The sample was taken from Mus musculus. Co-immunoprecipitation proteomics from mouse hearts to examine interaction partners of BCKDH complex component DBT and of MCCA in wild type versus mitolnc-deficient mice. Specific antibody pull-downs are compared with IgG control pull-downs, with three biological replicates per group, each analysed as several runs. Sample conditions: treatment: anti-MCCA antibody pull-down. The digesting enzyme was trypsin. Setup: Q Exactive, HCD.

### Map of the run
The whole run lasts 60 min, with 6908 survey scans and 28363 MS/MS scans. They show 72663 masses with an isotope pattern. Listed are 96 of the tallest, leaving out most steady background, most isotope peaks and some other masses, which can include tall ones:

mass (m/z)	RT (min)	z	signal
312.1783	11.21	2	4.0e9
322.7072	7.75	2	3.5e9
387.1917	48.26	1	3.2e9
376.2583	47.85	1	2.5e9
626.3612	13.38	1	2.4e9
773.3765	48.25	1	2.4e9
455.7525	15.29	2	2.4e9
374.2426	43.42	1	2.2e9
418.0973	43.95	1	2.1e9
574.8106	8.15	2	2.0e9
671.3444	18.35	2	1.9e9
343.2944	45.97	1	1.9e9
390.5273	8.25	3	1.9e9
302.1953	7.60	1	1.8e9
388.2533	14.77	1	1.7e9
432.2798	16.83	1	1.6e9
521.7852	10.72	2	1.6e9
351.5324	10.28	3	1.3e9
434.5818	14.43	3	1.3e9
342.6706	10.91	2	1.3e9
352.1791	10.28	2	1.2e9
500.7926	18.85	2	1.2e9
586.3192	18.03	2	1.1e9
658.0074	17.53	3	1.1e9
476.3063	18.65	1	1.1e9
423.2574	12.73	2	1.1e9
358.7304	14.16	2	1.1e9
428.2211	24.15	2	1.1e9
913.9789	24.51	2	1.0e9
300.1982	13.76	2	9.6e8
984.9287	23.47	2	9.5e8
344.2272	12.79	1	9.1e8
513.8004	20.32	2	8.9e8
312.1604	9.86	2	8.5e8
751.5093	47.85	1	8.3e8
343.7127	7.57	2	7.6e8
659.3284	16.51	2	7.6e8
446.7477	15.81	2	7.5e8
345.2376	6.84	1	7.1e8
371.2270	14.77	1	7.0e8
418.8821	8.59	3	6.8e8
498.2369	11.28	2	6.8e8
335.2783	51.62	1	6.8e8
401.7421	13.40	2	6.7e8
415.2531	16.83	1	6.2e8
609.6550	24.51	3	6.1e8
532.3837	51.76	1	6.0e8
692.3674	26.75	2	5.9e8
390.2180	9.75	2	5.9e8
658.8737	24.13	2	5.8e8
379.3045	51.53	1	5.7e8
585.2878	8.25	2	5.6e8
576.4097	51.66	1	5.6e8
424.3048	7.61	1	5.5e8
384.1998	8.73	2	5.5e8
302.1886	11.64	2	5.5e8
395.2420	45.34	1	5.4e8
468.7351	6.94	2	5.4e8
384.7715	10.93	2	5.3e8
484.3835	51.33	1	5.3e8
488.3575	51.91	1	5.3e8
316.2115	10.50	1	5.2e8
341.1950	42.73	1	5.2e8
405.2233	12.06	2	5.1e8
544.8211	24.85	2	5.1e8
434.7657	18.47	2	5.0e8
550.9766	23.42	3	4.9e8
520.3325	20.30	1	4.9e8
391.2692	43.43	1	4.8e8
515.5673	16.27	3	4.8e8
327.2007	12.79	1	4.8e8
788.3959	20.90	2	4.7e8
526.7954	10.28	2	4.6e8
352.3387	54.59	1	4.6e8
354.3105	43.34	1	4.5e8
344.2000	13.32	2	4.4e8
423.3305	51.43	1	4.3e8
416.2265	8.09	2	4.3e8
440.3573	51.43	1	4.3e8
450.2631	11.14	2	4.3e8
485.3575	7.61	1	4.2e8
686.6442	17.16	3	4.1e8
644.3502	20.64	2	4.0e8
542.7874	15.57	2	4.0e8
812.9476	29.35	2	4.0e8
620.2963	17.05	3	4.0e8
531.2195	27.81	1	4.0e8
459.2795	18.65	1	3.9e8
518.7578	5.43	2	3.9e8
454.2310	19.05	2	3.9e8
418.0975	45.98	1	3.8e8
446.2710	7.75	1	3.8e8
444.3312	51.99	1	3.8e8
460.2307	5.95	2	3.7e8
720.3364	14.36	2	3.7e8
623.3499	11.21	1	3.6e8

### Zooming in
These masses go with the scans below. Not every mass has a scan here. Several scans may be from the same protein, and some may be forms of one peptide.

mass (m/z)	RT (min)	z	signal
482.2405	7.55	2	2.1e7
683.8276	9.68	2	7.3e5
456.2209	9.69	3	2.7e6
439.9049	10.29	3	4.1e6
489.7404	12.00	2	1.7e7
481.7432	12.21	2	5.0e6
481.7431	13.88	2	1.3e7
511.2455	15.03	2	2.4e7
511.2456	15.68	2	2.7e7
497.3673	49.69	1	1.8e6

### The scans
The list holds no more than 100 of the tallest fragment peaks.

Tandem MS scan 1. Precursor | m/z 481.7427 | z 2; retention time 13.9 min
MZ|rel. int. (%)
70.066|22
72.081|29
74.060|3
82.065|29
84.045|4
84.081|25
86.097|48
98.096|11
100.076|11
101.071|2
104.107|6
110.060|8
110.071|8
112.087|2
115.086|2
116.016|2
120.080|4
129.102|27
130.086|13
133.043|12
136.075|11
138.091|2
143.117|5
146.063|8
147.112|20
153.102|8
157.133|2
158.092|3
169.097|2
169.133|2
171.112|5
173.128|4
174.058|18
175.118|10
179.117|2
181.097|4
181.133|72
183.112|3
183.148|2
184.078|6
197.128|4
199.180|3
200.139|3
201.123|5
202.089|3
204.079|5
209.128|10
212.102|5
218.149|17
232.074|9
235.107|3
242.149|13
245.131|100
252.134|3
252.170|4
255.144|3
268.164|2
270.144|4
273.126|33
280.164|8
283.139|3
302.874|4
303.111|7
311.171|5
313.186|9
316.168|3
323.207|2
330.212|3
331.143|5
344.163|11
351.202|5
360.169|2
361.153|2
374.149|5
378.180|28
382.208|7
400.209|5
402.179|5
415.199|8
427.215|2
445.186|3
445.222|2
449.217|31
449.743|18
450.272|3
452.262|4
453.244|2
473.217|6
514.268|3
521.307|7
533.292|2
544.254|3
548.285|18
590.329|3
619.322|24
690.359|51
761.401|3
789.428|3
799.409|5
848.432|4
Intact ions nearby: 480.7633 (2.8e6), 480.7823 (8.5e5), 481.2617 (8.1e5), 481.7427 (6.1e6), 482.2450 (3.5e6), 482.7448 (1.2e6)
Matched peaks: 147.112 -> y(1) +K, 218.149 -> y(2) +A, 378.180 -> y(3) +C[Carbamidomethyl], 449.217 -> y(4) +A, 548.285 -> y(5) +V, 619.322 -> y(6) +A, 690.359 -> y(7) +A, 789.428 -> y(8) +V, 174.058 -> b(1) +[Delta:H(2)C(2)]-M[Oxidation], 273.126 -> b(2) +V, 344.163 -> b(3) +A, 415.199 -> b(4) +A, 514.268 -> b(5) +V, 129.102 -> y(1)-H2O, 130.086 -> y(1)-NH3, 200.139 -> y(2)-H2O, 201.123 -> y(2)-NH3, 360.169 -> y(3)-H2O, 361.153 -> y(3)-NH3, 209.128 -> b(2)-CH4SO, 280.164 -> b(3)-CH4SO, 351.202 -> b(4)-CH4SO, 450.272 -> b(5)-CH4SO, 521.307 -> b(6)-CH4SO, 146.063 -> a(1), 245.131 -> a(2), 316.168 -> a(3), 449.743 -> precursor-CH4SO++, 143.117 -> int VA-CO, 171.112 -> int VA, 204.079 -> int AC[Carbamidomethyl]-CO, 232.074 -> int AC[Carbamidomethyl], 242.149 -> int VAA, 303.111 -> int AC[Carbamidomethyl]A, 313.186 -> int AAVA, 331.143 -> int VAC[Carbamidomethyl], 402.179 -> int AVAC[Carbamidomethyl], 72.081 -> V immonium, 84.081 -> K-NH3 immonium, 133.043 -> C(cam) immonium
Hits: {"[Delta:H(2)C(2)]-M[Oxidation]VAAVAC[Carbamidomethyl]AK": 0.90}
From: Methylcrotonoyl-CoA carboxylase beta chain, mitochondrial (Mccc2, Q3ULD5)

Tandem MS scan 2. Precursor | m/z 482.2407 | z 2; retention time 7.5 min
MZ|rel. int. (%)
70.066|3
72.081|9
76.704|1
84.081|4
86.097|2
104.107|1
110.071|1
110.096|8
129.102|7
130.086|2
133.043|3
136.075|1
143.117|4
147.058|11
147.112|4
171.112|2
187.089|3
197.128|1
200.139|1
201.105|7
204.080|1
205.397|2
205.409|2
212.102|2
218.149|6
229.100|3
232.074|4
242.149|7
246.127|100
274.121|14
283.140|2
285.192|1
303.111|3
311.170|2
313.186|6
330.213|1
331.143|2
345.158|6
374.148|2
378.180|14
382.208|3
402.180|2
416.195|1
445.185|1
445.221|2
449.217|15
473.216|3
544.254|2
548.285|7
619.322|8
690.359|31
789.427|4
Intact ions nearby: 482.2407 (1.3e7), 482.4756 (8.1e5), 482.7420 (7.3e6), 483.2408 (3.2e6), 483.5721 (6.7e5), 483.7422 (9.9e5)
Against scan 1, the neutral mass is about 1.00 Da heavier. Recurring here: scan 1's y(1), y(2), y(3), y(4), y(5), y(6), y(7) and y(8). Shifted by that mass: scan 1's b(2) to 274.121, b(3) to 345.158, b(4) to 416.195.
Matched peaks: 147.112 -> y(1) +K, 218.149 -> y(2) +A, 378.180 -> y(3) +C[Carbamidomethyl], 449.217 -> y(4) +A, 548.285 -> y(5) +V, 619.322 -> y(6) +A, 690.359 -> y(7) +A, 789.427 -> y(8) +V, 274.121 -> b(2) +[Carbamyl]-MV, 345.158 -> b(3) +A, 416.195 -> b(4) +A, 129.102 -> y(1)-H2O, 130.086 -> y(1)-NH3, 200.139 -> y(2)-H2O, 147.058 -> a(1), 246.127 -> a(2), 143.117 -> int VA-CO, 171.112 -> int VA, 204.080 -> int AC[Carbamidomethyl]-CO, 232.074 -> int AC[Carbamidomethyl], 242.149 -> int VAA, 303.111 -> int AC[Carbamidomethyl]A, 313.186 -> int AAVA, 331.143 -> int VAC[Carbamidomethyl], 402.180 -> int AVAC[Carbamidomethyl], 72.081 -> V immonium, 84.081 -> K-NH3 immonium, 133.043 -> C(cam) immonium
Hits: {"[Carbamyl]-MVAAVAC[Carbamidomethyl]AK": 0.85}
From: Methylcrotonoyl-CoA carboxylase beta chain, mitochondrial (Mccc2, Q3ULD5)

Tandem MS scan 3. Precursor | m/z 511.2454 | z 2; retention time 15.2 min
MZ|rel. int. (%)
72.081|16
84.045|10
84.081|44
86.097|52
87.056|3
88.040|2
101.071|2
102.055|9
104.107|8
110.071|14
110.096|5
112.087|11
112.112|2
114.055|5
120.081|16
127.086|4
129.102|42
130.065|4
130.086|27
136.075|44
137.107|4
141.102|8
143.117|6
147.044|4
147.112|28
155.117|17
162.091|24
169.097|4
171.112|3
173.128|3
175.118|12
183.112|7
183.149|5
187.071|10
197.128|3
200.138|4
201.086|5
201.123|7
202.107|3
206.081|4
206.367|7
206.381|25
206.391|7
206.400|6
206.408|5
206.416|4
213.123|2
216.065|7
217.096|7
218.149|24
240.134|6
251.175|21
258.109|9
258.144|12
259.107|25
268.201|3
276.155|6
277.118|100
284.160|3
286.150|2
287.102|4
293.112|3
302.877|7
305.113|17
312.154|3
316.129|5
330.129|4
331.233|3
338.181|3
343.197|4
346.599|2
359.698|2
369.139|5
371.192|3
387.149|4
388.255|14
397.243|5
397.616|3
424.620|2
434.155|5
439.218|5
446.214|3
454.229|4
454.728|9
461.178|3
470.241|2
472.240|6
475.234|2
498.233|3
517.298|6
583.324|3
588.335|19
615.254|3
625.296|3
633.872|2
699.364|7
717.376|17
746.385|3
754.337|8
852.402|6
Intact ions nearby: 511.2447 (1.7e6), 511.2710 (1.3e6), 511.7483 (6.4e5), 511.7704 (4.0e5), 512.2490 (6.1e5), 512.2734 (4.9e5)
Matched peaks: 147.112 -> y(1) +K, 218.149 -> y(2) +A, 331.233 -> y(3) +I, 388.255 -> y(4) +G, 517.298 -> y(5) +E, 588.335 -> y(6) +A, 717.376 -> y(7) +E, 305.113 -> b(2) +[Delta:H(2)C(2)]-DY, 434.155 -> b(3) +E, 129.102 -> y(1)-H2O, 130.086 -> y(1)-NH3, 200.138 -> y(2)-H2O, 201.123 -> y(2)-NH3, 699.364 -> y(7)-H2O, 287.102 -> b(2)-H2O, 114.055 -> a(1), 277.118 -> a(2), 258.109 -> int AEG, 330.129 -> int EAE, 371.192 -> int AEGI, 387.149 -> int EAEG, 84.045 -> E-H2O immonium, 84.081 -> K-NH3 immonium, 86.097 -> L/I immonium, 88.040 -> D immonium, 102.055 -> E immonium, 136.075 -> Y immonium
Hits: {"[Delta:H(2)C(2)]-DYEAEGIAK": 0.80}
From: Methylcrotonoyl-CoA carboxylase beta chain, mitochondrial (Mccc2, Q3ULD5), if the peptide is right

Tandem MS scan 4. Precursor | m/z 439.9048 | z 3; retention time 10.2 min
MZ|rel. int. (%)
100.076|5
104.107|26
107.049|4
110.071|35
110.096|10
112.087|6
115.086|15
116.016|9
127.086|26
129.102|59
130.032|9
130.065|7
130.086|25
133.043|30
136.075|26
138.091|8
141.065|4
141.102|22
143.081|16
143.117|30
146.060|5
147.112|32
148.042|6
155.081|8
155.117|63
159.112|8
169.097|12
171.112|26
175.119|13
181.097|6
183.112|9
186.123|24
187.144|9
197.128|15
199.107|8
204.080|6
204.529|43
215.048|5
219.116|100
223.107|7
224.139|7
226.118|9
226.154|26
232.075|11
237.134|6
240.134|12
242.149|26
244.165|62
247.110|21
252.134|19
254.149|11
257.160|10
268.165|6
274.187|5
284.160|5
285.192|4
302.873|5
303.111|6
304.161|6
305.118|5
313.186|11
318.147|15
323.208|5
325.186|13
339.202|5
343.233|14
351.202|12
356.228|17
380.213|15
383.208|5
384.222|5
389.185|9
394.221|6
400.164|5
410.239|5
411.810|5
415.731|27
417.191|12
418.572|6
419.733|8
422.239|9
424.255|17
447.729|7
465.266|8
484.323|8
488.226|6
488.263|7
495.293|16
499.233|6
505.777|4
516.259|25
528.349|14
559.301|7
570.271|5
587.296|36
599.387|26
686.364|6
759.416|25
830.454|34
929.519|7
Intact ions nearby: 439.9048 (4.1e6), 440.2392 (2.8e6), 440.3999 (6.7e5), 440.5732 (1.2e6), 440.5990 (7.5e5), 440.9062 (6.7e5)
Matched peaks: 147.112 -> y(1) +K, 244.165 -> y(2) +P, 343.233 -> y(3) +V, 528.349 -> y(4) +K[Carbamidomethyl], 599.387 -> y(5) +A, 759.416 -> y(6) +C[Carbamidomethyl], 380.213 -> y(6)++, 830.454 -> y(7) +A, 415.731 -> y(7)++, 929.519 -> y(8) +V, 465.266 -> y(8)++, 247.110 -> b(2) +M[Oxidation]V, 318.147 -> b(3) +A, 389.185 -> b(4) +A, 129.102 -> y(1)-H2O, 130.086 -> y(1)-NH3, 226.154 -> y(2)-H2O, 183.112 -> b(2)-CH4SO, 254.149 -> b(3)-CH4SO, 325.186 -> b(4)-CH4SO, 424.255 -> b(5)-CH4SO, 495.293 -> b(6)-CH4SO, 219.116 -> a(2), 418.572 -> precursor-CH4SO+++, 242.149 -> int VAA, 303.111 -> int AC[Carbamidomethyl]A, 313.186 -> int AAVA, 356.228 -> int AK[Carbamidomethyl]V, 417.191 -> int C[Carbamidomethyl]AK[Carbamidomethyl], 488.226 -> int AC[Carbamidomethyl]AK[Carbamidomethyl], 516.259 -> int C[Carbamidomethyl]AK[Carbamidomethyl]V, 133.043 -> C(cam) immonium
Hits: {"M[Oxidation]VAAVAC[Carbamidomethyl]AK[Carbamidomethyl]VPK": 0.90}
From: Methylcrotonoyl-CoA carboxylase beta chain, mitochondrial (Mccc2, Q3ULD5)

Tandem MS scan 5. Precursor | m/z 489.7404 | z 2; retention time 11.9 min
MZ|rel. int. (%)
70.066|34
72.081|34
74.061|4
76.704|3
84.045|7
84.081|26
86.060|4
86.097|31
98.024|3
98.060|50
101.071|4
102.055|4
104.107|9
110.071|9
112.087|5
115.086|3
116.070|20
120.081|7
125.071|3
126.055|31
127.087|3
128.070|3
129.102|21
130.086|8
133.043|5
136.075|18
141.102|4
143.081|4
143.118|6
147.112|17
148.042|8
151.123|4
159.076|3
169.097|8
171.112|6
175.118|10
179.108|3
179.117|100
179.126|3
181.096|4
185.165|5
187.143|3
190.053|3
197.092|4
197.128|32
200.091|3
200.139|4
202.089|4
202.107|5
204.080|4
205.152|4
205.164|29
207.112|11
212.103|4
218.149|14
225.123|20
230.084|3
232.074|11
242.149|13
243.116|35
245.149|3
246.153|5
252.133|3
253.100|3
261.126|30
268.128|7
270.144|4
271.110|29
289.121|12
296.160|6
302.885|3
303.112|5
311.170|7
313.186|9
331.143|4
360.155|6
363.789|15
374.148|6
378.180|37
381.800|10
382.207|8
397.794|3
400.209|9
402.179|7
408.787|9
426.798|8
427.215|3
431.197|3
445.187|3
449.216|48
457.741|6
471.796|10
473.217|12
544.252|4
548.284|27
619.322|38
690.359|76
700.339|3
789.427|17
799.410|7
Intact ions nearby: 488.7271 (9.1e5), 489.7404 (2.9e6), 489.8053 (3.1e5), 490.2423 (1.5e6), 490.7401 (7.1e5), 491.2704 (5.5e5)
Against scan 1, the neutral mass is about 16.00 Da heavier. The peaks in common include that scan's y(1), y(2), y(3), y(4), y(5), y(6), y(7) and y(8). Moved by the same mass: that scan's b(1) to 190.053, b(2) to 289.121, b(3) to 360.155, b(4) to 431.197.
Matched peaks: 147.112 -> y(1) +K, 218.149 -> y(2) +A, 378.180 -> y(3) +C[Carbamidomethyl], 449.216 -> y(4) +A, 548.284 -> y(5) +V, 619.322 -> y(6) +A, 690.359 -> y(7) +A, 789.427 -> y(8) +V, 190.053 -> b(1) +[Acetyl]-M[Oxidation], 289.121 -> b(2) +V, 360.155 -> b(3) +A, 431.197 -> b(4) +A, 129.102 -> y(1)-H2O, 130.086 -> y(1)-NH3, 200.139 -> y(2)-H2O, 225.123 -> b(2)-CH4SO, 271.110 -> b(2)-H2O, 296.160 -> b(3)-CH4SO, 261.126 -> a(2), 457.741 -> precursor-CH4SO++, 242.149 -> int VAA, 303.112 -> int AC[Carbamidomethyl]A, 313.186 -> int AAVA, 331.143 -> int VAC[Carbamidomethyl], 402.179 -> int AVAC[Carbamidomethyl], 72.081 -> V immonium, 84.081 -> K-NH3 immonium, 133.043 -> C(cam) immonium
Hits: {"[Acetyl]-M[Oxidation]VAAVAC[Carbamidomethyl]AK": 0.90}
From: Methylcrotonoyl-CoA carboxylase beta chain, mitochondrial (Mccc2, Q3ULD5)

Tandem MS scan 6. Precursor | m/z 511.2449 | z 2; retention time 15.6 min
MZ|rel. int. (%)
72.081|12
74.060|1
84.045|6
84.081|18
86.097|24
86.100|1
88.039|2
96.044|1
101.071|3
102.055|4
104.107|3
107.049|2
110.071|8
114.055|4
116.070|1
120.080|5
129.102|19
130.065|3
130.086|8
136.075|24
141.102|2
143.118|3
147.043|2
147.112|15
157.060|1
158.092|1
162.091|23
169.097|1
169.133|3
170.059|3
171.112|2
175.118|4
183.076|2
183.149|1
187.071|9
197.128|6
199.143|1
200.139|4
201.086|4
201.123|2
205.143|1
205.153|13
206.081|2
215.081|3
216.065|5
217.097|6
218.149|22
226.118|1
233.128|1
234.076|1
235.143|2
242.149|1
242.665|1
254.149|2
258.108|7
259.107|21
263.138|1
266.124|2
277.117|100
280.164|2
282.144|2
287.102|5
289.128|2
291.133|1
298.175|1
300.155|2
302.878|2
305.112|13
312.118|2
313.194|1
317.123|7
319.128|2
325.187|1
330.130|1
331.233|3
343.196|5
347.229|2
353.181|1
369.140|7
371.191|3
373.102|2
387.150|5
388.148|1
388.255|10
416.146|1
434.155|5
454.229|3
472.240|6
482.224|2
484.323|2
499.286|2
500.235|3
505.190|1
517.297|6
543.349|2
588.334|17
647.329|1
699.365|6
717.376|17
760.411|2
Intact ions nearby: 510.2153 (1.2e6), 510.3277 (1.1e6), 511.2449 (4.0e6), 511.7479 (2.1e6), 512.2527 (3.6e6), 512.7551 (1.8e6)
Matched peaks: 147.112 -> y(1) +K, 218.149 -> y(2) +A, 331.233 -> y(3) +I, 388.255 -> y(4) +G, 517.297 -> y(5) +E, 588.334 -> y(6) +A, 717.376 -> y(7) +E, 305.112 -> b(2) +[Delta:H(2)C(2)]-DY, 434.155 -> b(3) +E, 505.190 -> b(4) +A, 129.102 -> y(1)-H2O, 130.086 -> y(1)-NH3, 200.139 -> y(2)-H2O, 201.123 -> y(2)-NH3, 499.286 -> y(5)-H2O, 699.365 -> y(7)-H2O, 287.102 -> b(2)-H2O, 416.146 -> b(3)-H2O, 114.055 -> a(1), 277.117 -> a(2), 143.118 -> int GI-CO, 171.112 -> int GI, 183.076 -> int EA-H2O, 187.071 -> int EG, 201.086 -> int EA, 242.149 -> int GIA, 258.108 -> int AEG, 282.144 -> int EGI-H2O, 300.155 -> int EGI, 312.118 -> int EAE-H2O, 330.130 -> int EAE, 371.191 -> int AEGI, 387.150 -> int EAEG, 84.045 -> E-H2O immonium, 84.081 -> K-NH3 immonium, 86.097 -> L/I immonium, 88.039 -> D immonium, 102.055 -> E immonium, 136.075 -> Y immonium
Hits: {"[Delta:H(2)C(2)]-DYEAEGIAK": 0.80}
From: Methylcrotonoyl-CoA carboxylase beta chain, mitochondrial (Mccc2, Q3ULD5), if the peptide is right

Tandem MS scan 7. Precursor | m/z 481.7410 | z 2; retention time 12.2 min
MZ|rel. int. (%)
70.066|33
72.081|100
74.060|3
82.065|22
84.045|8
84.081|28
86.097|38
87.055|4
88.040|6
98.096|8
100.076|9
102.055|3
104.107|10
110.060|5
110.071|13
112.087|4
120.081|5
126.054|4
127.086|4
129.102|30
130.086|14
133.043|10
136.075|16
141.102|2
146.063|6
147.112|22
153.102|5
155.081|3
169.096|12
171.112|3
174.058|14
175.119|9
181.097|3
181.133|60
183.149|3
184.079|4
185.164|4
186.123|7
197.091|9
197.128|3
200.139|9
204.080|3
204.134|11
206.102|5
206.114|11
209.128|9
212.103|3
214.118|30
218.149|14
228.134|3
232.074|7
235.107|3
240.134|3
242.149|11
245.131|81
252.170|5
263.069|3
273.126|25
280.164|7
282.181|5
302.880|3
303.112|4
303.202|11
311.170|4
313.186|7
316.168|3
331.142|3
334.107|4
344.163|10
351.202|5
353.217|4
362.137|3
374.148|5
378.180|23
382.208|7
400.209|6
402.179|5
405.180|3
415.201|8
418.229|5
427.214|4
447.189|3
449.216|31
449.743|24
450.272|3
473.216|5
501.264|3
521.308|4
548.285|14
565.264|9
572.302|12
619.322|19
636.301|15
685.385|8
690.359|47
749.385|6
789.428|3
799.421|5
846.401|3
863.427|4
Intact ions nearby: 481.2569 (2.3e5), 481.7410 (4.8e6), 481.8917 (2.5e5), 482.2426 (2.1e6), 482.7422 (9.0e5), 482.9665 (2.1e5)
Same precursor as scan 1, but 2 min earlier. Shared peaks include scan 1's y(1), y(2), y(3), y(4), y(5), y(6), y(7) and y(8).
Matched peaks: 147.112 -> y(1) +K, 218.149 -> y(2) +A, 378.180 -> y(3) +C[Carbamidomethyl], 449.216 -> y(4) +A, 548.285 -> y(5) +V, 619.322 -> y(6) +A, 690.359 -> y(7) +A, 789.428 -> y(8) +V, 174.058 -> b(1) +[Delta:H(2)C(2)]-M[Oxidation], 273.126 -> b(2) +V, 344.163 -> b(3) +A, 415.201 -> b(4) +A, 129.102 -> y(1)-H2O, 130.086 -> y(1)-NH3, 200.139 -> y(2)-H2O, 209.128 -> b(2)-CH4SO, 280.164 -> b(3)-CH4SO, 351.202 -> b(4)-CH4SO, 450.272 -> b(5)-CH4SO, 521.308 -> b(6)-CH4SO, 146.063 -> a(1), 245.131 -> a(2), 316.168 -> a(3), 449.743 -> precursor-CH4SO++, 242.149 -> int VAA, 303.112 -> int AC[Carbamidomethyl]A, 313.186 -> int AAVA, 331.142 -> int VAC[Carbamidomethyl], 402.179 -> int AVAC[Carbamidomethyl], 72.081 -> V immonium, 84.081 -> K-NH3 immonium, 133.043 -> C(cam) immonium
Hits: {"[Delta:H(2)C(2)]-M[Oxidation]VAAVAC[Carbamidomethyl]AK": 0.90}
From: Methylcrotonoyl-CoA carboxylase beta chain, mitochondrial (Mccc2, Q3ULD5)

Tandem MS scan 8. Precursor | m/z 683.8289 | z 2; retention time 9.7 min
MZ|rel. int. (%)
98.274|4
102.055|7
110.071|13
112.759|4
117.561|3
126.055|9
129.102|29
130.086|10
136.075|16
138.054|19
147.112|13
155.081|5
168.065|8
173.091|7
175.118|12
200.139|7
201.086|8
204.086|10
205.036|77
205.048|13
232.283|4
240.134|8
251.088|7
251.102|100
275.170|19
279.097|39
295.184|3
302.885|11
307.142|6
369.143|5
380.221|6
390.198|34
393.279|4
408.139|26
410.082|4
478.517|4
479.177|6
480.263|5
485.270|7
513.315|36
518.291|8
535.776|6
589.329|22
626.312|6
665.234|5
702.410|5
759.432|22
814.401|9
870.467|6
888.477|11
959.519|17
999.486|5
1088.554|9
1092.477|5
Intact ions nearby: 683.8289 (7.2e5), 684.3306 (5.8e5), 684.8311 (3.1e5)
Matched peaks: 147.112 -> y(1) +K, 275.170 -> y(3) +GA, 390.198 -> y(4) +D, 518.291 -> y(5) +K, 589.329 -> y(6) +A, 702.410 -> y(7) +I, 759.432 -> y(8) +G, 380.221 -> y(8)++, 888.477 -> y(9) +E, 959.519 -> y(10) +A, 480.263 -> y(10)++, 1088.554 -> y(11) +E, 626.312 -> y(12)++ +Y, 279.097 -> b(2) +DY, 408.139 -> b(3) +E, 479.177 -> b(4) +A, 665.234 -> b(6) +EG, 1092.477 -> b(10), 129.102 -> y(1)-H2O, 130.086 -> y(1)-NH3, 200.139 -> y(2)-H2O, 870.467 -> y(9)-H2O, 535.776 -> y(11)-H2O++, 251.102 -> a(2), 173.091 -> int EA-CO, 201.086 -> int EA, 102.055 -> E immonium, 136.075 -> Y immonium
Hits: {"DYEAEGIAKDGAK": 0.99}
From: Methylcrotonoyl-CoA carboxylase beta chain, mitochondrial (Mccc2, Q3ULD5)

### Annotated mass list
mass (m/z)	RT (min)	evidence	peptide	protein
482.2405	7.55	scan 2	[Carbamyl]-MVAAVAC[Carbamidomethyl]AK	Mccc2
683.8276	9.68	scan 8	DYEAEGIAKDGAK	Mccc2
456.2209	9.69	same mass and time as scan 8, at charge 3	DYEAEGIAKDGAK	Mccc2
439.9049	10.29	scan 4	M[Oxidation]VAAVAC[Carbamidomethyl]AK[Carbamidomethyl]VPK	Mccc2
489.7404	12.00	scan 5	[Acetyl]-M[Oxidation]VAAVAC[Carbamidomethyl]AK	Mccc2
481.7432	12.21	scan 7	[Delta:H(2)C(2)]-M[Oxidation]VAAVAC[Carbamidomethyl]AK	Mccc2
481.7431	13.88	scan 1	[Delta:H(2)C(2)]-M[Oxidation]VAAVAC[Carbamidomethyl]AK	Mccc2
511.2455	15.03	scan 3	[Delta:H(2)C(2)]-DYEAEGIAK (uncertain)	Mccc2, if the peptide is right
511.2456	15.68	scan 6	[Delta:H(2)C(2)]-DYEAEGIAK (uncertain)	Mccc2, if the peptide is right
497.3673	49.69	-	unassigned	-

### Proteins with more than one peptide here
- Scans 1, 2, 4, 5, 7 and 8: 3 peptides of Methylcrotonoyl-CoA carboxylase beta chain, mitochondrial (Mccc2, Q3ULD5). These scans cover residues 412-436 of its 563 residues. Scans 3 and 6 may belong here too.